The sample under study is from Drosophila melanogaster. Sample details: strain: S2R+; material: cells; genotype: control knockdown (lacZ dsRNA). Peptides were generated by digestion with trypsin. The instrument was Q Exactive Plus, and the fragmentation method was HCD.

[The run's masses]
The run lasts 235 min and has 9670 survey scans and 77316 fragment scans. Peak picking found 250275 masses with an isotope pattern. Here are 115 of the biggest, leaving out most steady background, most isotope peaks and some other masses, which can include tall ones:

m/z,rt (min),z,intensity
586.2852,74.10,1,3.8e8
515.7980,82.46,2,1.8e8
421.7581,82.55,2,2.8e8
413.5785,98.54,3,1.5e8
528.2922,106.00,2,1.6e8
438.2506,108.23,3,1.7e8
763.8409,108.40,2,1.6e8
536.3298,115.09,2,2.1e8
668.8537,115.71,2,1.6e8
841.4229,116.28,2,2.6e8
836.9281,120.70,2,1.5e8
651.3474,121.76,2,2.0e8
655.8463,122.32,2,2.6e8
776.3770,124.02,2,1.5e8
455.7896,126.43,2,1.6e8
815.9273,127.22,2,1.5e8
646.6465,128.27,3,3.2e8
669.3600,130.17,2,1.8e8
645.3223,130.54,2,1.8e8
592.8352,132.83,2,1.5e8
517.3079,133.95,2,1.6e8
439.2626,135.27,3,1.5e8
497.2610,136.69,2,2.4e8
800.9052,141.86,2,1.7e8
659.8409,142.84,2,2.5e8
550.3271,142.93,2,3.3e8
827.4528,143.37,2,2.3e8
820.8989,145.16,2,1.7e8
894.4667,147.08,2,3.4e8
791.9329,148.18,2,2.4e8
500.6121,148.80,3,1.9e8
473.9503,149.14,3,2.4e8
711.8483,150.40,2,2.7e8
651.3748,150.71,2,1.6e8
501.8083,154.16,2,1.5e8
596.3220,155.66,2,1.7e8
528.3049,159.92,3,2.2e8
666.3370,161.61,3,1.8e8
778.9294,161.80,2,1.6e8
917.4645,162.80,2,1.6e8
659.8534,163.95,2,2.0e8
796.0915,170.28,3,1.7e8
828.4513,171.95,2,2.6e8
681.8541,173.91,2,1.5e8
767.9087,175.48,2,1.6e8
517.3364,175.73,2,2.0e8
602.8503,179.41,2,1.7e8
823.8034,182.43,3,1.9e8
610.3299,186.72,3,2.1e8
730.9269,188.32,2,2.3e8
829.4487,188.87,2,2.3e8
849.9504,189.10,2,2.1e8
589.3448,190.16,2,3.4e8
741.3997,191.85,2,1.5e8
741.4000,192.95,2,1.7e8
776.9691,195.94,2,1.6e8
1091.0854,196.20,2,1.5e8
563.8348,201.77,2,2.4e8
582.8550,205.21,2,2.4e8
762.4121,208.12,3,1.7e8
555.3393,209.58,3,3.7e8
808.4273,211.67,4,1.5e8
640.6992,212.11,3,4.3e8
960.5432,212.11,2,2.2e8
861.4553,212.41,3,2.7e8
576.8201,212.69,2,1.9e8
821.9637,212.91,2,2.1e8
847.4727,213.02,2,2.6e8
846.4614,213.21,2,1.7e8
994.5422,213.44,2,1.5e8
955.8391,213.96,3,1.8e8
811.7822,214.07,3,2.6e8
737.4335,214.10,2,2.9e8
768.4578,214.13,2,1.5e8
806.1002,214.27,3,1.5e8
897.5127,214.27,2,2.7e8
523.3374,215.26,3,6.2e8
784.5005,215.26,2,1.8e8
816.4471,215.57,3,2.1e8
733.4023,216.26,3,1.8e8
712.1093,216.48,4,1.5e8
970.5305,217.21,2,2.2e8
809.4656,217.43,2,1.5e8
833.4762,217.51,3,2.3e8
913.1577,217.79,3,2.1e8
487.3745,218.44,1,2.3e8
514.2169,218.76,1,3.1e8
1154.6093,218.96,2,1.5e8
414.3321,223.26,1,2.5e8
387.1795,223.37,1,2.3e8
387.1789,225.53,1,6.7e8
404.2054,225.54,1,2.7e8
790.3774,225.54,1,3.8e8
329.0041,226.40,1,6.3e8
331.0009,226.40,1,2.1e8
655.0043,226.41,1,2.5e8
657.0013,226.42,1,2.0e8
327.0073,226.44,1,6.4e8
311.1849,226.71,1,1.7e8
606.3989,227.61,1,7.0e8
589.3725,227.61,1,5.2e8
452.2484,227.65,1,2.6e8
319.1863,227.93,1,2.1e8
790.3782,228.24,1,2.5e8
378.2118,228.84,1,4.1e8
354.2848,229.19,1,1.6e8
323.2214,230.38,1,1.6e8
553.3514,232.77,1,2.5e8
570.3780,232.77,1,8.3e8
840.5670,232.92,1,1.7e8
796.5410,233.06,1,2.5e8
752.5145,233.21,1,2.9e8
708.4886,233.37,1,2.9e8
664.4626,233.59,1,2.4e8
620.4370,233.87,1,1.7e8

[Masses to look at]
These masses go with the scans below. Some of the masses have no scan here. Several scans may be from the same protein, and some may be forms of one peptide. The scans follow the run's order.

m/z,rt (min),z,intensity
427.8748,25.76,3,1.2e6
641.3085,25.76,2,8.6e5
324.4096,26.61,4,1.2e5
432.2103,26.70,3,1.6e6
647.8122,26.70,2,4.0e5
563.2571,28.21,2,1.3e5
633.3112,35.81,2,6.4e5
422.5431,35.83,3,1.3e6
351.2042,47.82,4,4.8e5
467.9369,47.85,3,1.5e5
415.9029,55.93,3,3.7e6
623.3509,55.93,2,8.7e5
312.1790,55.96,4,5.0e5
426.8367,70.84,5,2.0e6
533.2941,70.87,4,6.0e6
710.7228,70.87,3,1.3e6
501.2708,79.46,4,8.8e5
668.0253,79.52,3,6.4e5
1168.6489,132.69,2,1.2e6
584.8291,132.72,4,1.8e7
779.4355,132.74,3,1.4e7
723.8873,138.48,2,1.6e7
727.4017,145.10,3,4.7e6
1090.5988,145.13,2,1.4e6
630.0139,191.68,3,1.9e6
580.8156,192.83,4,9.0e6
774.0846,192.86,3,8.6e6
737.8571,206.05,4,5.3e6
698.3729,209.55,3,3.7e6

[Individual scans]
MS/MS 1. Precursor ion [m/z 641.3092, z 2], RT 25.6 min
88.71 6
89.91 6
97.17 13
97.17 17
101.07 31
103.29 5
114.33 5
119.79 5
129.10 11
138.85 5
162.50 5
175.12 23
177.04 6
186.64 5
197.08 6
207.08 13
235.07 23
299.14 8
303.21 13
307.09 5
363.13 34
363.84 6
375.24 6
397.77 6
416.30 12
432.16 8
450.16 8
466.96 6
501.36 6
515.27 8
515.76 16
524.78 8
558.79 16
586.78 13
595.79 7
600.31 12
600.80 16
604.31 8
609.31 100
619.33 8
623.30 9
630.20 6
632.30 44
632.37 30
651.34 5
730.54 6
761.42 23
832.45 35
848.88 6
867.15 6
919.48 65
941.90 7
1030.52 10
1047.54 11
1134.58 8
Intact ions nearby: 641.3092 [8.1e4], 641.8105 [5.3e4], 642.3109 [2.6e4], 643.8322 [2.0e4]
Candidate: M[Oxidation]SQSAESEIKR
How sure: confident, 99%
From: Nucleoprotein TPR (Mgtor, A1Z8P9)
Peaks accounted for:
- 175.12: y1
- 303.21: y2
- 416.30: y3
- 632.37: y5
- 761.42: y6
- 832.45: y7
- 919.48: y8
- 1047.54: y9
- 1134.58: y10
- 235.07: b2
- 363.13: b3
- 450.16: b4
- 1030.52: y9-NH3
- 515.27: y9-H2O++
- 515.76: y9-NH3++
- 558.79: y10-H2O++
- 299.14: b3-CH4SO
- 432.16: b4-H2O
- 207.08: a2
- 609.31: p-CH4SO++
- 632.30: p-H2O++
- 101.07: immonium Q

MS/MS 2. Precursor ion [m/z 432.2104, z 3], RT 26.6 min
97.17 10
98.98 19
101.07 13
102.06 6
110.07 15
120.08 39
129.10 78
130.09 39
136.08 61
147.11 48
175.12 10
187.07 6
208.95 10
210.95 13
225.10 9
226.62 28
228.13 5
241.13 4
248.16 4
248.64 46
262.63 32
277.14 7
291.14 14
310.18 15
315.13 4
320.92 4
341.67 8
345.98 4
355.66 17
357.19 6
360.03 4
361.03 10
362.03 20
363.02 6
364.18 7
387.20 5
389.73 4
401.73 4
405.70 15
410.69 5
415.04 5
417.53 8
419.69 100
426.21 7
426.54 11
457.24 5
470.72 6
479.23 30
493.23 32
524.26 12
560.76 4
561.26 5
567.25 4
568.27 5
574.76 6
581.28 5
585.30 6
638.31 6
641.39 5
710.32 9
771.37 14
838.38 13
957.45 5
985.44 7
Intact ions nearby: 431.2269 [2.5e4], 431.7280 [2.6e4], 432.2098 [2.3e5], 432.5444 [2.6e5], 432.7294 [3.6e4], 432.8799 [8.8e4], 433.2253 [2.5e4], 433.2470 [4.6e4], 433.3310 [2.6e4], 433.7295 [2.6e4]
Candidate: TREHGEQFYK
How sure: confident, 99%
From: Nucleoprotein TPR (Mgtor, A1Z8P9)
Peaks accounted for:
- 147.11: y1
- 310.18: y2
- 457.24: y3
- 585.30: y4
- 771.37: y6
- 387.20: b3
- 524.26: b4
- 262.63: b4++
- 581.28: b5
- 291.14: b5++
- 710.32: b6
- 355.66: b6++
- 838.38: b7
- 419.69: b7++
- 985.44: b8
- 493.23: b8++
- 574.76: b9++
- 129.10: y1-H2O
- 130.09: y1-NH3
- 568.27: y4-NH3
- 241.13: b2-NH3
- 410.69: b7-H2O++
- 426.21: p-H2O+++
- 426.54: p-NH3+++
- 187.07: GE internal
- 315.13: GEQ internal
- 101.07: immonium Q
- 102.06: immonium E
- 110.07: immonium H
- 120.08: immonium F
- 136.08: immonium Y

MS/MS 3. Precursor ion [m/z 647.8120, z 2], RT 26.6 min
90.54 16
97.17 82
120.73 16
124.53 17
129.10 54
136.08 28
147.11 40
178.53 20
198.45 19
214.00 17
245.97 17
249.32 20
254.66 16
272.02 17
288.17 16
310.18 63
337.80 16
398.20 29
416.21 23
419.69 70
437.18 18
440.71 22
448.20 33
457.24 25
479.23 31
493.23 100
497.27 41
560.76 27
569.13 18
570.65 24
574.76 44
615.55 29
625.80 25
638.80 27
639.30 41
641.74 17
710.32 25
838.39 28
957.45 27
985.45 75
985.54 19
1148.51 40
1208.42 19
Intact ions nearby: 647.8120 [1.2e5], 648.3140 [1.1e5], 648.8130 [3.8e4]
The same neutral mass as scan 2, in a different charge state and at about the same time. The peaks in common include that scan's b7, b7++, b8, b8++, b9++, y1, y2 and y3.
Candidate: TREHGEQFYK
How sure: probable, 90%
From: Nucleoprotein TPR (Mgtor, A1Z8P9)
Peaks accounted for:
- 147.11: y1
- 310.18: y2
- 457.24: y3
- 710.32: b6
- 838.39: b7
- 419.69: b7++
- 985.45: b8
- 493.23: b8++
- 1148.51: b9
- 574.76: b9++
- 129.10: y1-H2O
- 957.45: a8
- 638.80: p-H2O++
- 639.30: p-NH3++
- 136.08: immonium Y

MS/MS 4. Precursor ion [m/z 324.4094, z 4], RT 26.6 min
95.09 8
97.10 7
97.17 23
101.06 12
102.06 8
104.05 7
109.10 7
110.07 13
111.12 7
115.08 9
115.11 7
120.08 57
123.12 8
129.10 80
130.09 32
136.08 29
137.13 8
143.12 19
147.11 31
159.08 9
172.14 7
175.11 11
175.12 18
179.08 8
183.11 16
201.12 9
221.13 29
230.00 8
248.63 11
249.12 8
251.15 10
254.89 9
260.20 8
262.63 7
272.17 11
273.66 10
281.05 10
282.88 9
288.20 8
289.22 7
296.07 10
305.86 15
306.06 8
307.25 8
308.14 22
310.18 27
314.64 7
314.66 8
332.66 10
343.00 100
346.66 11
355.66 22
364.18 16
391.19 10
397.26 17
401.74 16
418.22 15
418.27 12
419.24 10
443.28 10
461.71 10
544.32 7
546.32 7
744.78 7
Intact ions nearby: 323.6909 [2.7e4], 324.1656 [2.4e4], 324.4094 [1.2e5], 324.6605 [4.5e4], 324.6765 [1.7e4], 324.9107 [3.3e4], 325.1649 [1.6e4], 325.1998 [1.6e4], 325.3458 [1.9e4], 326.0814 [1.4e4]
Same neutral mass as scan 2, at another charge and at about the same time. The peaks in common include that scan's b4++, b6++, y1 and y2.
Candidate: TREHGEQFYK
How sure: probable, 90%
From: Nucleoprotein TPR (Mgtor, A1Z8P9)
Peaks accounted for:
- 147.11: y1
- 310.18: y2
- 262.63: b4++
- 355.66: b6++
- 129.10: y1-H2O
- 130.09: y1-NH3
- 346.66: b6-H2O++
- 102.06: immonium E
- 110.07: immonium H
- 120.08: immonium F
- 136.08: immonium Y

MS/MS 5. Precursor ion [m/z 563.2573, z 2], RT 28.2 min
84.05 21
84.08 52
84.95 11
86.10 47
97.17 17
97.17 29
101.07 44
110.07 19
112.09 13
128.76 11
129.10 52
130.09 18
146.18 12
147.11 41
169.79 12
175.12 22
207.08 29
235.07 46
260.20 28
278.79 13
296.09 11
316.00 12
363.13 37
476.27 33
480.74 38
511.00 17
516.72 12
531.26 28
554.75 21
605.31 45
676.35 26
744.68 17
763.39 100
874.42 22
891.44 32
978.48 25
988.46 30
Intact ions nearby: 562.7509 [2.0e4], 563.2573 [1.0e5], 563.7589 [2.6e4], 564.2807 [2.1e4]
Against scan 1, the neutral mass is about 156.10 Da lighter. The peaks in common include scan 1's b2 and b3. Moved by the same mass: scan 1's y2 to 147.11 (y1 here), y3 to 260.20 (y2 here), y5 to 476.27 (y4 here), y6 to 605.31 (y5 here), y7 to 676.35 (y6 here).
Candidate: M[Oxidation]SQSAESEIK
How sure: confident, 99%
From: Nucleoprotein TPR (Mgtor, A1Z8P9)
Peaks accounted for:
- 147.11: y1
- 260.20: y2
- 476.27: y4
- 605.31: y5
- 676.35: y6
- 763.39: y7
- 891.44: y8
- 978.48: y9
- 235.07: b2
- 363.13: b3
- 129.10: y1-H2O
- 130.09: y1-NH3
- 874.42: y8-NH3
- 480.74: y9-H2O++
- 207.08: a2
- 531.26: p-CH4SO++
- 84.05: immonium E-H2O
- 84.08: immonium K-NH3
- 86.10: immonium L/I
- 101.07: immonium Q

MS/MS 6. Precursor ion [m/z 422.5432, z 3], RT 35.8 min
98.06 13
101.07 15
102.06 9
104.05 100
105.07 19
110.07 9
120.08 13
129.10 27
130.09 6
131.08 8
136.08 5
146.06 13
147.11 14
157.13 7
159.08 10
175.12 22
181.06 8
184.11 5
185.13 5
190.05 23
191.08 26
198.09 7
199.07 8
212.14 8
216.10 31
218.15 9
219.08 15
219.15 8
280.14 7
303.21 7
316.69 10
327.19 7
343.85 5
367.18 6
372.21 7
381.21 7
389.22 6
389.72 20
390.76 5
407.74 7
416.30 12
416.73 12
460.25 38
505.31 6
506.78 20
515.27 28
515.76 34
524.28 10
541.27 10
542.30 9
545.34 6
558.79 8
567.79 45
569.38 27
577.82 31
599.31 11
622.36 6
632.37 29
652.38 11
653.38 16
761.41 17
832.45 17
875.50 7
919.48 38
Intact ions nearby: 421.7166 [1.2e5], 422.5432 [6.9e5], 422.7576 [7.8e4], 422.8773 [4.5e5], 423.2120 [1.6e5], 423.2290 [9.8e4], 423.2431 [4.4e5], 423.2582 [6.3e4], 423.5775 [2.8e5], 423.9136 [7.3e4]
Relative to scan 1, this peptide measures about 16.00 Da lighter. Shared peaks include that scan's y1, y2, y3, y5, y6, y7 and y8. Shifted by that mass: that scan's b2 to 219.08.
Candidate: MSQSAESEIKR
How sure: confident, 99%
From: Nucleoprotein TPR (Mgtor, A1Z8P9)
Peaks accounted for:
- 175.12: y1
- 303.21: y2
- 416.30: y3
- 545.34: y4
- 632.37: y5
- 316.69: y5++
- 761.41: y6
- 381.21: y6++
- 832.45: y7
- 416.73: y7++
- 919.48: y8
- 460.25: y8++
- 524.28: y9++
- 567.79: y10++
- 219.08: b2
- 372.21: y6-H2O++
- 515.27: y9-H2O++
- 515.76: y9-NH3++
- 558.79: y10-H2O++
- 191.08: a2
- 131.08: SA-CO internal
- 159.08: SA internal
- 198.09: SQ-H2O internal
- 216.10: SQ internal
- 101.07: immonium Q
- 102.06: immonium E
- 104.05: immonium M

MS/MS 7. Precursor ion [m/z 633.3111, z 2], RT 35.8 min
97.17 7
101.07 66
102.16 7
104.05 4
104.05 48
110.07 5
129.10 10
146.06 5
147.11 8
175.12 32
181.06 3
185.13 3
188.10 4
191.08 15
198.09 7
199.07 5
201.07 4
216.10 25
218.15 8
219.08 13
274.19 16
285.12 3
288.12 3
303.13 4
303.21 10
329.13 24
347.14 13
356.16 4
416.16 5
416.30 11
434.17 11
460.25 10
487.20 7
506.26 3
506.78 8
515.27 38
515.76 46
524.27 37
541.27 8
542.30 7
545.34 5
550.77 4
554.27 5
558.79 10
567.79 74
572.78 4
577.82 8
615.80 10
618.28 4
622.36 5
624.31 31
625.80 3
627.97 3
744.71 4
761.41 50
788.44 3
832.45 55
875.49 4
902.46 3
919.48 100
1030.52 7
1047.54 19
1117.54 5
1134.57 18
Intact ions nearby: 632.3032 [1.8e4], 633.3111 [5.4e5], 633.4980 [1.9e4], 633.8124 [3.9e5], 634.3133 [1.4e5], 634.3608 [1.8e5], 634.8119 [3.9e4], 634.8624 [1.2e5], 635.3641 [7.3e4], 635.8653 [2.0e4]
The same neutral mass as scan 6, at another charge and at about the same time. Recurring here: scan 6's y3, y4, y6, y7, y8, y8++, y9++ and y10++.
Candidate: MSQSAESEIKR
How sure: confident, 99%
From: Nucleoprotein TPR (Mgtor, A1Z8P9)
Peaks accounted for:
- 175.12: y1
- 303.21: y2
- 416.30: y3
- 545.34: y4
- 761.41: y6
- 832.45: y7
- 919.48: y8
- 460.25: y8++
- 1047.54: y9
- 524.27: y9++
- 1134.57: y10
- 567.79: y10++
- 219.08: b2
- 347.14: b3
- 434.17: b4
- 902.46: y8-NH3
- 1030.52: y9-NH3
- 515.27: y9-H2O++
- 515.76: y9-NH3++
- 1117.54: y10-NH3
- 558.79: y10-H2O++
- 201.07: b2-H2O
- 329.13: b3-H2O
- 416.16: b4-H2O
- 487.20: b5-H2O
- 191.08: a2
- 624.31: p-H2O++
- 188.10: SQ-CO internal
- 198.09: SQ-H2O internal
- 216.10: SQ internal
- 285.12: SQS-H2O internal
- 288.12: SAE internal
- 303.13: SQS internal
- 101.07: immonium Q
- 104.05: immonium M

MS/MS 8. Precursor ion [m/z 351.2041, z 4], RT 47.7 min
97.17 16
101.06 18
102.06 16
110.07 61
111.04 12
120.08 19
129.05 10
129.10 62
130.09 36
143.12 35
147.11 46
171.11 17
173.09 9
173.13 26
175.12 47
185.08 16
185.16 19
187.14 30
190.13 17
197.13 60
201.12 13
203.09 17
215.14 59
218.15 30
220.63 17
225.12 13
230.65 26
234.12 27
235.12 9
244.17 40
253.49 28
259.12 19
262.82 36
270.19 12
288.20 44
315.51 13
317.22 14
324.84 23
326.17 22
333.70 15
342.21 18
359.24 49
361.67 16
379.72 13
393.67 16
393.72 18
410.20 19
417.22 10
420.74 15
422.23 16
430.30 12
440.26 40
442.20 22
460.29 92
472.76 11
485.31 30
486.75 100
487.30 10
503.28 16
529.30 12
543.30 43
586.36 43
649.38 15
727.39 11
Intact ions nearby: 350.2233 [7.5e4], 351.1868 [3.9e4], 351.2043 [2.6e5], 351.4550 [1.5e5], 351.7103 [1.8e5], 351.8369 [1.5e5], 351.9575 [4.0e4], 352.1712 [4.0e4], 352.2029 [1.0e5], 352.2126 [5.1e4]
Candidate: RLHELHGELVAK
How sure: confident, 99%
From: Nucleoprotein TPR (Mgtor, A1Z8P9)
Peaks accounted for:
- 147.11: y1
- 218.15: y2
- 317.22: y3
- 430.30: y4
- 270.19: b2
- 649.38: b5
- 393.72: b6++
- 262.82: b6+++
- 422.23: b7++
- 486.75: b8++
- 324.84: b8+++
- 543.30: b9++
- 129.10: y1-H2O
- 130.09: y1-NH3
- 201.12: y2-NH3
- 102.06: immonium E
- 110.07: immonium H

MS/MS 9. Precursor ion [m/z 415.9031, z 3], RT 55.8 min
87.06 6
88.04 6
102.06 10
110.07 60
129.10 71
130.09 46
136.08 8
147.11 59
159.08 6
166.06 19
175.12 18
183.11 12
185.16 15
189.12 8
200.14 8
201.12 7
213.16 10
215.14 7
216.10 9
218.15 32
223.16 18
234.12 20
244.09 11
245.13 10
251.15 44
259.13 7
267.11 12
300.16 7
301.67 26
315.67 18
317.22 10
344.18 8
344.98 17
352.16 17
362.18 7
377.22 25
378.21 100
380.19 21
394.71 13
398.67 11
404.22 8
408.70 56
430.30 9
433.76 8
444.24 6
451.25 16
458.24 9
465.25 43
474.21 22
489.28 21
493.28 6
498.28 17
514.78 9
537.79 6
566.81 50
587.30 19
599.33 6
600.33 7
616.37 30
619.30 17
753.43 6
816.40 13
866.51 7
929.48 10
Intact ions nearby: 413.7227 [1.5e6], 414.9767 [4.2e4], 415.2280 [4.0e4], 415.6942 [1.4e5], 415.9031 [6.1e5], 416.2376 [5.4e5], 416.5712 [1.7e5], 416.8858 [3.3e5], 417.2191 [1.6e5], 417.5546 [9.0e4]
Compared with scan 8, the neutral mass is about 156.10 Da lighter. Shared peaks include that scan's y1, y2, y3 and y4. Moved by the same mass, divided by the ion's charge: that scan's b5 to 493.28 (b4 here), b6++ to 315.67 (b5++ here), b7++ to 344.18 (b6++ here), b8++ to 408.70 (b7++ here), b9++ to 465.25 (b8++ here).
Candidate: LHELHGELVAK
How sure: confident, 99%
From: Nucleoprotein TPR (Mgtor, A1Z8P9)
Peaks accounted for:
- 147.11: y1
- 218.15: y2
- 317.22: y3
- 430.30: y4
- 616.37: y6
- 753.43: y7
- 377.22: y7++
- 866.51: y8
- 433.76: y8++
- 498.28: y9++
- 566.81: y10++
- 378.21: y10+++
- 251.15: b2
- 380.19: b3
- 493.28: b4
- 315.67: b5++
- 344.18: b6++
- 816.40: b7
- 408.70: b7++
- 929.48: b8
- 465.25: b8++
- 514.78: b9++
- 129.10: y1-H2O
- 130.09: y1-NH3
- 200.14: y2-H2O
- 201.12: y2-NH3
- 489.28: y9-H2O++
- 362.18: b3-H2O
- 223.16: a2
- 185.16: LV-CO internal
- 213.16: LV internal
- 267.11: HE internal
- 300.16: GEL internal
- 102.06: immonium E
- 110.07: immonium H

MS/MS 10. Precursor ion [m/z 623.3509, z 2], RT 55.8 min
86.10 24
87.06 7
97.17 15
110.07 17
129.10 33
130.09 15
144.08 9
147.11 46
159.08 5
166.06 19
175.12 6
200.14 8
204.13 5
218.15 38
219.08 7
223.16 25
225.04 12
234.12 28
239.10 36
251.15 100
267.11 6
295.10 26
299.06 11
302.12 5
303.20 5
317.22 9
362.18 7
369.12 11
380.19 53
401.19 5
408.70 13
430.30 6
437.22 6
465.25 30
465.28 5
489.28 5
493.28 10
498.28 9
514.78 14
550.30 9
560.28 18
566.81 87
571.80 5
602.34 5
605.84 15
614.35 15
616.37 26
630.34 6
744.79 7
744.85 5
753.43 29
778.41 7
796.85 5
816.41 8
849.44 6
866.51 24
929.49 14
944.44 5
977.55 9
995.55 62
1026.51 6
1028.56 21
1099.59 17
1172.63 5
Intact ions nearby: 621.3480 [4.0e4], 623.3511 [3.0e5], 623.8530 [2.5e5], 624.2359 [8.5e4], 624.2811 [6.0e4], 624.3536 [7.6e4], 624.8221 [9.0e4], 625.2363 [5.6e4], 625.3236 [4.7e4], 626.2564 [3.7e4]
Same neutral mass as scan 9, in a different charge state and at about the same time. Shared peaks include that scan's y2, y3, y4, y6, y7, y8, y9++ and y10++.
Candidate: LHELHGELVAK
How sure: confident, 99%
From: Nucleoprotein TPR (Mgtor, A1Z8P9)
Peaks accounted for:
- 147.11: y1
- 218.15: y2
- 317.22: y3
- 430.30: y4
- 616.37: y6
- 753.43: y7
- 866.51: y8
- 995.55: y9
- 498.28: y9++
- 566.81: y10++
- 251.15: b2
- 380.19: b3
- 493.28: b4
- 630.34: b5
- 816.41: b7
- 408.70: b7++
- 929.49: b8
- 465.25: b8++
- 1028.56: b9
- 514.78: b9++
- 1099.59: b10
- 550.30: b10++
- 129.10: y1-H2O
- 130.09: y1-NH3
- 200.14: y2-H2O
- 977.55: y9-H2O
- 489.28: y9-H2O++
- 362.18: b3-H2O
- 223.16: a2
- 602.34: a5
- 614.35: p-H2O++
- 267.11: HE internal
- 437.22: ELHG internal
- 86.10: immonium L/I
- 110.07: immonium H

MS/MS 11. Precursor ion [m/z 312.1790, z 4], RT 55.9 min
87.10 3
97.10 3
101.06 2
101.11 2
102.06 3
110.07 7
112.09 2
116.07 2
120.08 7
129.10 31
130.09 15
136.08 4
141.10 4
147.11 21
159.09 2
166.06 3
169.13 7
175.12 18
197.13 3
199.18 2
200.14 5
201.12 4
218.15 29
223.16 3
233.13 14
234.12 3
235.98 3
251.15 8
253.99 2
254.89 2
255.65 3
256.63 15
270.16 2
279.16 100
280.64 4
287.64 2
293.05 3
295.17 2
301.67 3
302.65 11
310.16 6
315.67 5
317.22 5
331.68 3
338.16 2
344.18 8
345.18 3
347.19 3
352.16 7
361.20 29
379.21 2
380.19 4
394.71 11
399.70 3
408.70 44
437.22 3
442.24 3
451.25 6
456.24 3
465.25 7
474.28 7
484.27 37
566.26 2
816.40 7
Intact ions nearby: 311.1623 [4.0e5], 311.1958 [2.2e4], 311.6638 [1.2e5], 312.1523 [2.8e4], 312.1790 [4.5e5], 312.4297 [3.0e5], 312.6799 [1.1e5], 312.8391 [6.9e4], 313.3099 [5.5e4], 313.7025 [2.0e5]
Same neutral mass as scan 10, at another charge and at about the same time. Recurring here: scan 10's b2, b3, b7, b7++, b8++, y1, y2 and y3.
Candidate: LHELHGELVAK
How sure: confident, 99%
From: Nucleoprotein TPR (Mgtor, A1Z8P9)
Peaks accounted for:
- 147.11: y1
- 218.15: y2
- 317.22: y3
- 251.15: b2
- 380.19: b3
- 315.67: b5++
- 344.18: b6++
- 816.40: b7
- 408.70: b7++
- 465.25: b8++
- 129.10: y1-H2O
- 130.09: y1-NH3
- 200.14: y2-H2O
- 201.12: y2-NH3
- 399.70: b7-H2O++
- 456.24: b8-H2O++
- 223.16: a2
- 437.22: ELHG internal
- 101.11: immonium K
- 102.06: immonium E
- 110.07: immonium H

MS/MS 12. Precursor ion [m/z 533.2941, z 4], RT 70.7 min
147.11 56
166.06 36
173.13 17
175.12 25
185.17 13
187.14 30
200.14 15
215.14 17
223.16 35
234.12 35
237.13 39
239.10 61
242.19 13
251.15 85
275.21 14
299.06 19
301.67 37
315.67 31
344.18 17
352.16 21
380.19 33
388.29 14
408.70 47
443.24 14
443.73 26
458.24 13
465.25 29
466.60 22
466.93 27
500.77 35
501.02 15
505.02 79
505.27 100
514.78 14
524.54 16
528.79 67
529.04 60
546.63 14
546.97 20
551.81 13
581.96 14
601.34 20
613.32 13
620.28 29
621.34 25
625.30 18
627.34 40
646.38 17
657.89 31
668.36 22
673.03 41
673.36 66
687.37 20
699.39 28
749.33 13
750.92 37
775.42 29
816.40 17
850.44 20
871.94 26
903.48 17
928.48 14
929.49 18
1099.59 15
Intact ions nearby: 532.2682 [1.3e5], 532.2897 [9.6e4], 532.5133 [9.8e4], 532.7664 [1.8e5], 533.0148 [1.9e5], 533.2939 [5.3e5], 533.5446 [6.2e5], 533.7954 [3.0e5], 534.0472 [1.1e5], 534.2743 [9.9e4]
Against scan 9, this peptide measures about 884.46 Da heavier. The peaks in common include scan 9's b5++, b6++, b7, b7++, b8, b8++, b9++ and y1. Shifted by that mass, divided by the ion's charge: scan 9's y10+++ to 673.03 (y17+++ here).
Candidate: LHELHGELVAKQEEEIKK
How sure: confident, 99%
From: Nucleoprotein TPR (Mgtor, A1Z8P9)
Peaks accounted for:
- 147.11: y1
- 275.21: y2
- 388.29: y3
- 646.38: y5
- 775.42: y6
- 903.48: y7
- 551.81: y9++
- 601.34: y10++
- 657.89: y11++
- 750.92: y13++
- 546.63: y14+++
- 627.34: y16+++
- 673.03: y17+++
- 505.02: y17++++
- 251.15: b2
- 380.19: b3
- 315.67: b5++
- 344.18: b6++
- 816.40: b7
- 408.70: b7++
- 929.49: b8
- 465.25: b8++
- 514.78: b9++
- 1099.59: b10
- 871.94: b15++
- 928.48: b16++
- 443.24: y7-H2O++
- 443.73: y7-NH3++
- 223.16: a2
- 528.79: p-H2O++++
- 529.04: p-NH3++++
- 200.14: AK internal
- 242.19: IK internal
- 505.27: y17++++ isotope
- 546.97: y14+++ isotope
- 673.36: y17+++ isotope

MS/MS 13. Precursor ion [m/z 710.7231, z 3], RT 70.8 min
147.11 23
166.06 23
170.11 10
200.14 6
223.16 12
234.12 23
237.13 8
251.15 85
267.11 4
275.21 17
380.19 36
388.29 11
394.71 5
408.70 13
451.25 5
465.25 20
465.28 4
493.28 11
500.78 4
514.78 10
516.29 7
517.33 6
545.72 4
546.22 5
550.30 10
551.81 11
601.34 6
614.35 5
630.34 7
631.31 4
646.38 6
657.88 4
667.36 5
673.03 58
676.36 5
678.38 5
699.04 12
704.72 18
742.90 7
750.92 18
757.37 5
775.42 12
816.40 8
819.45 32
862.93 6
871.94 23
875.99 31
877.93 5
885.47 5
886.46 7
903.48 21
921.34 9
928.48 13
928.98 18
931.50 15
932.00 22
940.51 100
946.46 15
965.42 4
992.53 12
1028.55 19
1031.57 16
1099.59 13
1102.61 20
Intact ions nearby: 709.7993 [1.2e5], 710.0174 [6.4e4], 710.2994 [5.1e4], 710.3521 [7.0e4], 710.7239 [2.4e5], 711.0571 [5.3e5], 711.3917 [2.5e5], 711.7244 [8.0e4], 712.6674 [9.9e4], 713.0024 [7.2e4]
The same neutral mass as scan 12, in a different charge state and at about the same time. Shared peaks include that scan's y5, y6, y7, y9++, y10++, y11++, y13++ and y17+++.
Candidate: LHELHGELVAKQEEEIKK
How sure: confident, 99%
From: Nucleoprotein TPR (Mgtor, A1Z8P9)
Peaks accounted for:
- 147.11: y1
- 275.21: y2
- 388.29: y3
- 517.33: y4
- 646.38: y5
- 775.42: y6
- 903.48: y7
- 1031.57: y8
- 516.29: y8++
- 1102.61: y9
- 551.81: y9++
- 601.34: y10++
- 657.88: y11++
- 750.92: y13++
- 819.45: y14++
- 875.99: y15++
- 940.51: y16++
- 673.03: y17+++
- 251.15: b2
- 380.19: b3
- 493.28: b4
- 630.34: b5
- 816.40: b7
- 408.70: b7++
- 465.25: b8++
- 1028.55: b9
- 514.78: b9++
- 1099.59: b10
- 550.30: b10++
- 614.35: b11++
- 678.38: b12++
- 742.90: b13++
- 871.94: b15++
- 928.48: b16++
- 992.53: b17++
- 885.47: y7-H2O
- 886.46: y7-NH3
- 931.50: y16-H2O++
- 932.00: y16-NH3++
- 862.93: b15-H2O++
- 223.16: a2
- 704.72: p-H2O+++
- 200.14: AK internal
- 267.11: HE internal
- 928.98: b16++ isotope

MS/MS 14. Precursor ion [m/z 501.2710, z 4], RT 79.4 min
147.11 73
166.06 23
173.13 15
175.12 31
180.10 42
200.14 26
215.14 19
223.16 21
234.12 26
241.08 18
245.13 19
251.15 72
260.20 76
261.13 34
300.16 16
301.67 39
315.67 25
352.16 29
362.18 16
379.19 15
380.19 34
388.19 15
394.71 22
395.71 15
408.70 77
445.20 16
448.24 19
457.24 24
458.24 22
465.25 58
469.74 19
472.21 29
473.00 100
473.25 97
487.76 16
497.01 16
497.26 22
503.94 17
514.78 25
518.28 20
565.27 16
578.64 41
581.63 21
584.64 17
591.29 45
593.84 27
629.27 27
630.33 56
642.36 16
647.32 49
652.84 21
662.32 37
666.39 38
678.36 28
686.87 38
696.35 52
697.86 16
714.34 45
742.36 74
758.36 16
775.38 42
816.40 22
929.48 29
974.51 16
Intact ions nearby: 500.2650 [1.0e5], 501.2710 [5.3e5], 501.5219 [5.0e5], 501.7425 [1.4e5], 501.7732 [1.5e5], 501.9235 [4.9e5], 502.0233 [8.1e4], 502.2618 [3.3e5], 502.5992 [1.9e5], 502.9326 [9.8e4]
Against scan 12, this peptide measures about 128.09 Da lighter. The peaks in common include scan 12's b3, b5++, b7, b7++, b8, b8++, b9++ and y1. Moved by the same mass, divided by the ion's charge: scan 12's y3 to 260.20 (y2 here), y5 to 518.28 (y4 here), y6 to 647.32 (y5 here), y7 to 775.38 (y6 here), y9++ to 487.76 (y8++ here).
Candidate: LHELHGELVAKQEEEIK
How sure: confident, 99%
From: Nucleoprotein TPR (Mgtor, A1Z8P9)
Peaks accounted for:
- 147.11: y1
- 260.20: y2
- 518.28: y4
- 647.32: y5
- 775.38: y6
- 388.19: y6++
- 974.51: y8
- 487.76: y8++
- 593.84: y10++
- 686.87: y12++
- 503.94: y13+++
- 584.64: y15+++
- 473.00: y16++++
- 251.15: b2
- 380.19: b3
- 630.33: b5
- 315.67: b5++
- 816.40: b7
- 408.70: b7++
- 929.48: b8
- 465.25: b8++
- 514.78: b9++
- 581.63: b15+++
- 758.36: y6-NH3
- 379.19: y6-H2O++
- 678.36: y12-NH3++
- 362.18: b3-H2O
- 223.16: a2
- 497.01: p-NH3++++
- 200.14: AK internal
- 300.16: GEL internal
- 457.24: AKQE internal
- 473.25: y16++++ isotope
- 497.26: p-NH3++++ isotope

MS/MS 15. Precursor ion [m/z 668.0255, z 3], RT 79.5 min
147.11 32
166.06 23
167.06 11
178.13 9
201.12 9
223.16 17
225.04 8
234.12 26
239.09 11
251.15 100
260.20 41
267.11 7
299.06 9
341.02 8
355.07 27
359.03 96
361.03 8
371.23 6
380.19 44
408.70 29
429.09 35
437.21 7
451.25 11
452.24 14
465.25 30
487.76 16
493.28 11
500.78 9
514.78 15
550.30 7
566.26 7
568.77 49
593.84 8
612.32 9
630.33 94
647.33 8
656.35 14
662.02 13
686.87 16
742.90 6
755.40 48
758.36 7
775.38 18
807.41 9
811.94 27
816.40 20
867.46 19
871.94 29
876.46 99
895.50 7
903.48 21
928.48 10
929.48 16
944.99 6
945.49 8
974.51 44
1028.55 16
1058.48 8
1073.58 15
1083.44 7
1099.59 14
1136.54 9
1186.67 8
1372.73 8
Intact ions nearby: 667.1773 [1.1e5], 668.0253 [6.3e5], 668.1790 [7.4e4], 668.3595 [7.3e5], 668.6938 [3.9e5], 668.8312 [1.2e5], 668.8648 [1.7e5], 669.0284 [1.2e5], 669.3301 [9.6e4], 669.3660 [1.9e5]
The same neutral mass as scan 14, in a different charge state and at about the same time. Shared peaks include that scan's y1, y2, y5, y6, y8, y8++, y10++ and y12++.
Candidate: LHELHGELVAKQEEEIK
How sure: confident, 99%
From: Nucleoprotein TPR (Mgtor, A1Z8P9)
Peaks accounted for:
- 147.11: y1
- 260.20: y2
- 647.33: y5
- 775.38: y6
- 903.48: y7
- 452.24: y7++
- 974.51: y8
- 487.76: y8++
- 1073.58: y9
- 1186.67: y10
- 593.84: y10++
- 1372.73: y12
- 686.87: y12++
- 755.40: y13++
- 811.94: y14++
- 876.46: y15++
- 944.99: y16++
- 251.15: b2
- 380.19: b3
- 493.28: b4
- 630.33: b5
- 816.40: b7
- 408.70: b7++
- 929.48: b8
- 465.25: b8++
- 1028.55: b9
- 514.78: b9++
- 1099.59: b10
- 550.30: b10++
- 742.90: b13++
- 807.41: b14++
- 871.94: b15++
- 928.48: b16++
- 371.23: y3-H2O
- 758.36: y6-NH3
- 867.46: y15-H2O++
- 612.32: b5-H2O
- 223.16: a2
- 662.02: p-H2O+++
- 267.11: HE internal
- 437.21: ELHG internal
- 945.49: y16++ isotope

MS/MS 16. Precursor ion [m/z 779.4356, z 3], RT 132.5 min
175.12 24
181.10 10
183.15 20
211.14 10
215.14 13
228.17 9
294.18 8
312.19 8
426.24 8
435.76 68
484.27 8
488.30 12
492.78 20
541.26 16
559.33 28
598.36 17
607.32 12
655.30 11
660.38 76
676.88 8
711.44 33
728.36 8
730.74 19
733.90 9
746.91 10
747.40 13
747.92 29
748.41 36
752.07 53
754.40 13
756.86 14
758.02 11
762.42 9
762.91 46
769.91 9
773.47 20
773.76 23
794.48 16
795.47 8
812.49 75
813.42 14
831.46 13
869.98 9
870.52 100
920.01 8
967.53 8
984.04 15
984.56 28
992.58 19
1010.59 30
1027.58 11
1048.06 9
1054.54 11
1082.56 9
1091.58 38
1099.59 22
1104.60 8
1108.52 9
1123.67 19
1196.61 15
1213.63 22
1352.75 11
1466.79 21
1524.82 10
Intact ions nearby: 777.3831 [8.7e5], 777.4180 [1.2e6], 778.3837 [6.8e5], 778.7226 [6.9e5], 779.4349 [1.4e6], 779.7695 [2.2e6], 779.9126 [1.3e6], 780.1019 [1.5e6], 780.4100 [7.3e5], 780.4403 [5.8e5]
Candidate: KLQEVLTPTLNDNPITAANKR
How sure: confident, 99%
From: Nucleoprotein TPR (Mgtor, A1Z8P9)
Peaks accounted for:
- 175.12: y1
- 488.30: y4
- 559.33: y5
- 660.38: y6
- 773.47: y7
- 870.52: y8
- 435.76: y8++
- 984.56: y9
- 492.78: y9++
- 1099.59: y10
- 1213.63: y11
- 607.32: y11++
- 1524.82: y14
- 762.91: y14++
- 869.98: y16++
- 984.04: y18++
- 1048.06: y19++
- 1104.60: y20++
- 598.36: b5
- 711.44: b6
- 812.49: b7
- 1010.59: b9
- 1123.67: b10
- 1352.75: b12
- 676.88: b12++
- 1466.79: b13
- 733.90: b13++
- 967.53: y9-NH3
- 484.27: y9-NH3++
- 1082.56: y10-NH3
- 1196.61: y11-NH3
- 754.40: y14-NH3++
- 794.48: b7-H2O
- 795.47: b7-NH3
- 992.58: b9-H2O
- 773.76: p-NH3+++
- 183.15: PI-CO internal
- 211.14: PI internal
- 215.14: LT internal
- 294.18: LTP-H2O internal
- 312.19: LTP internal
- 426.24: PTLN internal
- 541.26: PTLND internal

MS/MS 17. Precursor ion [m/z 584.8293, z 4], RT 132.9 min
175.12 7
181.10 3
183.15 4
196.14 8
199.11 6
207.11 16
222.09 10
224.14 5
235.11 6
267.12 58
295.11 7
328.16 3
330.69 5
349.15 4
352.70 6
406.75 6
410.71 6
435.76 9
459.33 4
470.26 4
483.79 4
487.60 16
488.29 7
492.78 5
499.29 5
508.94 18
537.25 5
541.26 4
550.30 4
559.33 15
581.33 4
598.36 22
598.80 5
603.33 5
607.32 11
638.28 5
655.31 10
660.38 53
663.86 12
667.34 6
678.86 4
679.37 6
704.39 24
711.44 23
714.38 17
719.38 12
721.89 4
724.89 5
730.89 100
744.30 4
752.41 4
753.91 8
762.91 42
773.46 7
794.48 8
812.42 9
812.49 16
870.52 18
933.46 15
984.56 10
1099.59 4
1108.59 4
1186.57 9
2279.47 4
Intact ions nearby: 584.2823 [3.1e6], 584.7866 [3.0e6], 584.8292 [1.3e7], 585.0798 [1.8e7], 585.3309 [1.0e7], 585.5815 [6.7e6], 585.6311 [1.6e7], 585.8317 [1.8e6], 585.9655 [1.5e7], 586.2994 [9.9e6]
The same neutral mass as scan 16, in a different charge state and at about the same time. Recurring here: scan 16's y7, y8, y8++, y9, y9++, y10, y11++ and y14++.
Candidate: KLQEVLTPTLNDNPITAANKR
How sure: confident, 99%
From: Nucleoprotein TPR (Mgtor, A1Z8P9)
Peaks accounted for:
- 175.12: y1
- 488.29: y4
- 559.33: y5
- 660.38: y6
- 330.69: y6++
- 773.46: y7
- 870.52: y8
- 435.76: y8++
- 984.56: y9
- 492.78: y9++
- 1099.59: y10
- 550.30: y10++
- 607.32: y11++
- 663.86: y12++
- 714.38: y13++
- 762.91: y14++
- 508.94: y14+++
- 499.29: b4
- 598.36: b5
- 711.44: b6
- 812.49: b7
- 406.75: b7++
- 598.80: y11-NH3++
- 753.91: y14-H2O++
- 581.33: b5-NH3
- 794.48: b7-H2O
- 724.89: b13-H2O++
- 181.10: TP-H2O internal
- 199.11: TP internal
- 470.26: LQEV internal
- 541.26: PTLND internal
- 655.31: PTLNDN internal

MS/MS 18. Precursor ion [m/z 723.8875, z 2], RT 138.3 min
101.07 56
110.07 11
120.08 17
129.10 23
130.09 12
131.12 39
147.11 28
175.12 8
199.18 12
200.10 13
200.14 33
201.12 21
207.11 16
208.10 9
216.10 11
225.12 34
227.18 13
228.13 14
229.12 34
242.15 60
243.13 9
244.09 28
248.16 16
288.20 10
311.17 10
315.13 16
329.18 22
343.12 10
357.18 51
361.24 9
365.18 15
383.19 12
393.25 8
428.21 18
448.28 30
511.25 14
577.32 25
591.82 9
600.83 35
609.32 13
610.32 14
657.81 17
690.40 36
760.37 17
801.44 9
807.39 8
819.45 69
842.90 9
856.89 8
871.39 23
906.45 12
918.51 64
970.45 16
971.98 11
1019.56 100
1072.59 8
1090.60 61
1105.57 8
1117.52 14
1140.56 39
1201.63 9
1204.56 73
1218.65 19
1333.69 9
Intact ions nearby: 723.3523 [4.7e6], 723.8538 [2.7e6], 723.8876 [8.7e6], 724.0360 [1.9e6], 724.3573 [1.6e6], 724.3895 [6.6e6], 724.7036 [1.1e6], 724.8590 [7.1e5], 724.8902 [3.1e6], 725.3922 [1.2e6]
Candidate: LDQATVEIESLTK
How sure: confident, 99%
From: Nucleoprotein TPR (Mgtor, A1Z8P9)
Peaks accounted for:
- 147.11: y1
- 248.16: y2
- 361.24: y3
- 448.28: y4
- 577.32: y5
- 690.40: y6
- 819.45: y7
- 918.51: y8
- 1019.56: y9
- 1090.60: y10
- 1218.65: y11
- 1333.69: y12
- 229.12: b2
- 357.18: b3
- 428.21: b4
- 129.10: y1-H2O
- 130.09: y1-NH3
- 801.44: y7-H2O
- 1072.59: y10-H2O
- 1201.63: y11-NH3
- 600.83: y11-H2O++
- 511.25: b5-H2O
- 610.32: b6-H2O
- 201.12: a2
- 329.18: a3
- 200.10: QA internal
- 216.10: DQ-CO internal
- 225.12: EI-H2O internal
- 243.13: EI internal
- 244.09: DQ internal
- 315.13: DQA internal
- 101.07: immonium Q
Another precursor seems to contribute: IQSFVM[Oxidation]DTDFVK, 2+, precursor 723.35. Ions: b2 242.15, y3 393.25, y5 609.32, y7 871.39, y8 970.45, y9 1117.52, y10 1204.56

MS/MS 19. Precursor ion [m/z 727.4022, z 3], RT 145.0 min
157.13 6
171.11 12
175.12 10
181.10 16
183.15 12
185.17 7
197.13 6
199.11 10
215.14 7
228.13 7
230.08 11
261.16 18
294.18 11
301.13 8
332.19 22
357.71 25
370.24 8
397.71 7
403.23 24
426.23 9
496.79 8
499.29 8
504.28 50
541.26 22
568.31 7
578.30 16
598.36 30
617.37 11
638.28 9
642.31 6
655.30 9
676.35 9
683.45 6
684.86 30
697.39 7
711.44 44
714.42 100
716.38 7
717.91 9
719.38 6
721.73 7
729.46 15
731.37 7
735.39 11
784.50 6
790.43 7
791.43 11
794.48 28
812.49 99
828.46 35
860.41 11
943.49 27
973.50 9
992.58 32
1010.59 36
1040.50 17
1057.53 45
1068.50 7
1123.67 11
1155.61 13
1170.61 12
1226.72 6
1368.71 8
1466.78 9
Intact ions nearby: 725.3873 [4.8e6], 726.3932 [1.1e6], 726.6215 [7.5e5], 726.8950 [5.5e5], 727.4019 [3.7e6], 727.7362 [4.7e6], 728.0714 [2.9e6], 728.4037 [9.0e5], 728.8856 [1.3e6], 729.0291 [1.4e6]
Against scan 16, this peptide measures about 156.10 Da lighter. The peaks in common include scan 16's b5, b6, b7, b9, b10 and b13. Shifted by that mass: scan 16's y4 to 332.19 (y3 here), y5 to 403.23 (y4 here), y6 to 504.28 (y5 here), y7 to 617.37 (y6 here), y8 to 714.42 (y7 here).
Candidate: KLQEVLTPTLNDNPITAANK
How sure: confident, 99%
From: Nucleoprotein TPR (Mgtor, A1Z8P9)
Peaks accounted for:
- 261.16: y2
- 332.19: y3
- 403.23: y4
- 504.28: y5
- 617.37: y6
- 714.42: y7
- 357.71: y7++
- 828.46: y8
- 943.49: y9
- 1057.53: y10
- 1170.61: y11
- 1368.71: y13
- 684.86: y13++
- 735.39: y14++
- 370.24: b3
- 499.29: b4
- 598.36: b5
- 711.44: b6
- 812.49: b7
- 1010.59: b9
- 1123.67: b10
- 1466.78: b13
- 697.39: y7-NH3
- 1040.50: y10-NH3
- 676.35: y13-NH3++
- 794.48: b7-H2O
- 992.58: b9-H2O
- 496.79: b9-H2O++
- 683.45: a6
- 784.50: a7
- 721.73: p-NH3+++
- 171.11: TP-CO internal
- 181.10: TP-H2O internal
- 197.13: LT-H2O internal
- 199.11: TP internal
- 215.14: LT internal
- 228.13: LN internal
- 230.08: ND internal
- 426.23: PTLN internal
- 541.26: PTLND internal
- 568.31: PITAAN internal
- 655.30: PTLNDN internal

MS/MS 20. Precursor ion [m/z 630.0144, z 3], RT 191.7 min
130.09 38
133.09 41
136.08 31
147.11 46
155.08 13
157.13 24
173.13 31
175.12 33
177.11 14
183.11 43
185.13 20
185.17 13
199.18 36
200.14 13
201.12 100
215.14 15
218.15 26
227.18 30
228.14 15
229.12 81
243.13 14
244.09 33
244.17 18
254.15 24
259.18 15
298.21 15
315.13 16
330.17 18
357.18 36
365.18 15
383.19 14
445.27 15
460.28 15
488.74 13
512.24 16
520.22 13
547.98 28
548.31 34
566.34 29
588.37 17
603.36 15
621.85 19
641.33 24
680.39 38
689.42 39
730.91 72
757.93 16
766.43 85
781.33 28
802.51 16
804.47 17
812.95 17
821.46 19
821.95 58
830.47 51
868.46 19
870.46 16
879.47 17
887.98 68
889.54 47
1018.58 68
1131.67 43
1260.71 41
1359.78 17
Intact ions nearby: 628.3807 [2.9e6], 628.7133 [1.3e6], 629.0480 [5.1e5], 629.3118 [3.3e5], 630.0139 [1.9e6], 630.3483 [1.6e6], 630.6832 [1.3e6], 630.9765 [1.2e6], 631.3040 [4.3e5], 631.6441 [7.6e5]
Compared with scan 18, the neutral mass is about 441.26 Da heavier. The peaks in common include scan 18's b2, b3 and y1. Moved by the same mass: scan 18's y2 to 689.42 (y6 here), y3 to 802.51 (y7 here), y4 to 889.54 (y8 here), y5 to 1018.58 (y9 here), y6 to 1131.67 (y10 here).
Candidate: LDQATVEIESLTKELAK
How sure: confident, 99%
From: Nucleoprotein TPR (Mgtor, A1Z8P9)
Peaks accounted for:
- 147.11: y1
- 218.15: y2
- 460.28: y4
- 588.37: y5
- 689.42: y6
- 802.51: y7
- 889.54: y8
- 445.27: y8++
- 1018.58: y9
- 1131.67: y10
- 566.34: y10++
- 1260.71: y11
- 1359.78: y12
- 680.39: y12++
- 730.91: y13++
- 766.43: y14++
- 830.47: y15++
- 887.98: y16++
- 229.12: b2
- 357.18: b3
- 870.46: b8
- 130.09: y1-NH3
- 200.14: y2-H2O
- 621.85: y11-H2O++
- 821.46: y15-H2O++
- 821.95: y15-NH3++
- 879.47: y16-NH3++
- 512.24: b5-NH3
- 201.12: a2
- 157.13: LA-CO internal
- 185.13: LA internal
- 215.14: LT internal
- 243.13: EI internal
- 244.09: DQ internal
- 315.13: DQA internal
- 330.17: TVE internal
Another precursor seems to contribute: SRM[Oxidation]EFNLENLSM[Oxidation]FIK, 3+, precursor 630.97. Ions: b4 520.22, y5 641.33, b6 781.33, y7 868.46

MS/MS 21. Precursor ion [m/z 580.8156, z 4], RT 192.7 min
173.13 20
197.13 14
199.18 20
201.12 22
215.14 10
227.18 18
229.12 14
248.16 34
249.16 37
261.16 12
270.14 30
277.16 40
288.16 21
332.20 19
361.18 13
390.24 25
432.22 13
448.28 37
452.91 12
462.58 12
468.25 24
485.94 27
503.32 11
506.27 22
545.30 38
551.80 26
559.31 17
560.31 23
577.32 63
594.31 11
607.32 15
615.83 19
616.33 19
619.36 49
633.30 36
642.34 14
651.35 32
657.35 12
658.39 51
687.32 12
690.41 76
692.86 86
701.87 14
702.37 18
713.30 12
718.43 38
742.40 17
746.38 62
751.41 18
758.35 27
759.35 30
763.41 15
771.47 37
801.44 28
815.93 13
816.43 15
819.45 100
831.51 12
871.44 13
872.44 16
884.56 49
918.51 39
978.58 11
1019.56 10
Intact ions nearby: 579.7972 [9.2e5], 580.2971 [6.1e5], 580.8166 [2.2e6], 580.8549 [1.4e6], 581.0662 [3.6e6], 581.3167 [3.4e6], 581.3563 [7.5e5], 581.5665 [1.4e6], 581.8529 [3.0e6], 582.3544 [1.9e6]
Against scan 18, the neutral mass is about 873.47 Da heavier. Shared peaks include scan 18's y2, y4, y5, y6, y7, y8 and y9.
Candidate: AREFELKLDQATVEIESLTK
How sure: confident, 99%
From: Nucleoprotein TPR (Mgtor, A1Z8P9)
Peaks accounted for:
- 248.16: y2
- 448.28: y4
- 577.32: y5
- 690.41: y6
- 819.45: y7
- 918.51: y8
- 1019.56: y9
- 633.30: b5
- 746.38: b6
- 551.80: b9++
- 615.83: b10++
- 651.35: b11++
- 701.87: b12++
- 468.25: b12+++
- 751.41: b13++
- 815.93: b14++
- 559.31: y5-H2O
- 801.44: y7-H2O
- 607.32: b10-NH3++
- 642.34: b11-H2O++
- 692.86: b12-H2O++
- 742.40: b13-H2O++
- 173.13: TV-CO internal
- 197.13: LT-H2O internal
- 201.12: TV internal
- 215.14: LT internal
- 229.12: LD internal
- 616.33: b10++ isotope
- 702.37: b12++ isotope
- 816.43: b14++ isotope
Another precursor seems to contribute: YLLLLIAGER, 2+, precursor 580.86. Ions: b2 277.16, y3 361.18, b3 390.24, y4 432.22, b4 503.32, y5 545.30, y6 658.39, y7 771.47, y8 884.56

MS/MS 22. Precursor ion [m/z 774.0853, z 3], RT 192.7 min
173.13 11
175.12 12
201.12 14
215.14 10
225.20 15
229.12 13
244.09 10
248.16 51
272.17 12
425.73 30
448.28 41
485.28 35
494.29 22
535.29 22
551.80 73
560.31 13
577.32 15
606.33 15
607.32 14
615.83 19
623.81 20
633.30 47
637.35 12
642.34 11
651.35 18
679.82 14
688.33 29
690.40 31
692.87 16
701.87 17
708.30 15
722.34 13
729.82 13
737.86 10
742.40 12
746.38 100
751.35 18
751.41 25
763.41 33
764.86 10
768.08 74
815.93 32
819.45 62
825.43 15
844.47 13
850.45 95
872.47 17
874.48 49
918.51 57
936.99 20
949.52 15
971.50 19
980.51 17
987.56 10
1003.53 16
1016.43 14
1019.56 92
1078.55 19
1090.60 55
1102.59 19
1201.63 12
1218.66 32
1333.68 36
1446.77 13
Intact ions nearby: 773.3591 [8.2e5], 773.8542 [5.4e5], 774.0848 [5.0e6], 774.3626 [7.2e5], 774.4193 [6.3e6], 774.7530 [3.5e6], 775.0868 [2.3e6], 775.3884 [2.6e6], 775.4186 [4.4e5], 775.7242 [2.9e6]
The same neutral mass as scan 21, at another charge and at about the same time. Recurring here: that scan's b14++, y2, y4, y5, y6, y7, y8 and y9.
Candidate: AREFELKLDQATVEIESLTK
How sure: confident, 99%
From: Nucleoprotein TPR (Mgtor, A1Z8P9)
Peaks accounted for:
- 248.16: y2
- 448.28: y4
- 577.32: y5
- 690.40: y6
- 819.45: y7
- 918.51: y8
- 1019.56: y9
- 1090.60: y10
- 1218.66: y11
- 1333.68: y12
- 1446.77: y13
- 844.47: y15++
- 633.30: b5
- 746.38: b6
- 874.48: b7
- 987.56: b8
- 494.29: b8++
- 1102.59: b9
- 551.80: b9++
- 615.83: b10++
- 651.35: b11++
- 701.87: b12++
- 815.93: b14++
- 872.47: b15++
- 936.99: b16++
- 980.51: b17++
- 1201.63: y11-NH3
- 485.28: b8-H2O++
- 607.32: b10-NH3++
- 642.34: b11-H2O++
- 692.87: b12-H2O++
- 742.40: b13-H2O++
- 971.50: b17-H2O++
- 768.08: p-H2O+++
- 173.13: TV-CO internal
- 201.12: TV internal
- 215.14: LT internal
- 229.12: LD internal
- 244.09: DQ internal

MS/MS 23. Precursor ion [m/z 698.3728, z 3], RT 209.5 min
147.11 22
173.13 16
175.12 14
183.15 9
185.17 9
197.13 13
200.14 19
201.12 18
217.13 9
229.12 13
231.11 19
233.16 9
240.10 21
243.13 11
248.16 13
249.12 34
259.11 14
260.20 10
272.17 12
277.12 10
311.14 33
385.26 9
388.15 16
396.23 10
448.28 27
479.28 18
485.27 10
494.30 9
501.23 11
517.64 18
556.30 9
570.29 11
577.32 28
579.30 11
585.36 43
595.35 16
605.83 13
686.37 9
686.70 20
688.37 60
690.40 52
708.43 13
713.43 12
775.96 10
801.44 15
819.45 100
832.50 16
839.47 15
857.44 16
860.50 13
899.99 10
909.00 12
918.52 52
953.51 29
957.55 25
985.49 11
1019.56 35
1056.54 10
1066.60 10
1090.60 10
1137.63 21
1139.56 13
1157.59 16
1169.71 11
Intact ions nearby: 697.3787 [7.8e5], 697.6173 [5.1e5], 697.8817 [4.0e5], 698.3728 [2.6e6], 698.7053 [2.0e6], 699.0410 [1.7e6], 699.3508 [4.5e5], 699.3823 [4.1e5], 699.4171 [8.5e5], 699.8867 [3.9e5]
Compared with scan 21, the neutral mass is about 227.14 Da lighter. Recurring here: that scan's y2, y4, y5, y6, y7, y8 and y9.
Candidate: EFELKLDQATVEIESLTK
How sure: confident, 99%
From: Nucleoprotein TPR (Mgtor, A1Z8P9)
Peaks accounted for:
- 147.11: y1
- 248.16: y2
- 448.28: y4
- 577.32: y5
- 690.40: y6
- 819.45: y7
- 918.52: y8
- 1019.56: y9
- 1090.60: y10
- 909.00: y16++
- 277.12: b2
- 801.44: y7-H2O
- 899.99: y16-H2O++
- 259.11: b2-H2O
- 388.15: b3-H2O
- 501.23: b4-H2O
- 857.44: b7-H2O
- 1056.54: b9-H2O
- 1157.59: b10-H2O
- 579.30: b10-H2O++
- 249.12: a2
- 173.13: TV-CO internal
- 201.12: TV internal
- 229.12: LD internal
- 243.13: EL internal
- 485.27: KLDQ internal

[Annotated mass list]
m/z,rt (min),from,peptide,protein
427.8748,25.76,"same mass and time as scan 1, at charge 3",M[Oxidation]SQSAESEIKR,Mgtor
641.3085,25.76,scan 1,M[Oxidation]SQSAESEIKR,Mgtor
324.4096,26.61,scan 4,TREHGEQFYK,Mgtor
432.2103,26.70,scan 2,TREHGEQFYK,Mgtor
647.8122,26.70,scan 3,TREHGEQFYK,Mgtor
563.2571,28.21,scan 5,M[Oxidation]SQSAESEIK,Mgtor
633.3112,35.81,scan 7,MSQSAESEIKR,Mgtor
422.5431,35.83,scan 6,MSQSAESEIKR,Mgtor
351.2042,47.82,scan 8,RLHELHGELVAK,Mgtor
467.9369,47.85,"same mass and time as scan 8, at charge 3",RLHELHGELVAK,Mgtor
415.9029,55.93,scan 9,LHELHGELVAK,Mgtor
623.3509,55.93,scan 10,LHELHGELVAK,Mgtor
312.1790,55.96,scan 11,LHELHGELVAK,Mgtor
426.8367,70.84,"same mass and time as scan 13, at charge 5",LHELHGELVAKQEEEIKK,Mgtor
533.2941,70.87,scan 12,LHELHGELVAKQEEEIKK,Mgtor
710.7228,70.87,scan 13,LHELHGELVAKQEEEIKK,Mgtor
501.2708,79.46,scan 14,LHELHGELVAKQEEEIK,Mgtor
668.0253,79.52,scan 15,LHELHGELVAKQEEEIK,Mgtor
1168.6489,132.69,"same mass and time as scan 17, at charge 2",KLQEVLTPTLNDNPITAANKR,Mgtor
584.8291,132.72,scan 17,KLQEVLTPTLNDNPITAANKR,Mgtor
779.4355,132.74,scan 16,KLQEVLTPTLNDNPITAANKR,Mgtor
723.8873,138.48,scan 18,LDQATVEIESLTK,Mgtor
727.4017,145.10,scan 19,KLQEVLTPTLNDNPITAANK,Mgtor
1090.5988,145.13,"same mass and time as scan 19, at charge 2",KLQEVLTPTLNDNPITAANK,Mgtor
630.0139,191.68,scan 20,LDQATVEIESLTKELAK,Mgtor
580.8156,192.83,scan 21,AREFELKLDQATVEIESLTK,Mgtor
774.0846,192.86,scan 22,AREFELKLDQATVEIESLTK,Mgtor
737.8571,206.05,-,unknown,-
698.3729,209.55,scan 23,EFELKLDQATVEIESLTK,Mgtor

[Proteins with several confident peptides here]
- Scans 1, 2, 3, 4, 5, 6, 7, 8, 9, 10, 11, 12, 13, 14, 15, 16, 17, 18, 19, 20, 21, 22 and 23: 13 peptides of Nucleoprotein TPR (Mgtor, A1Z8P9). These scans cover residues 912-995 of its 2346 residues.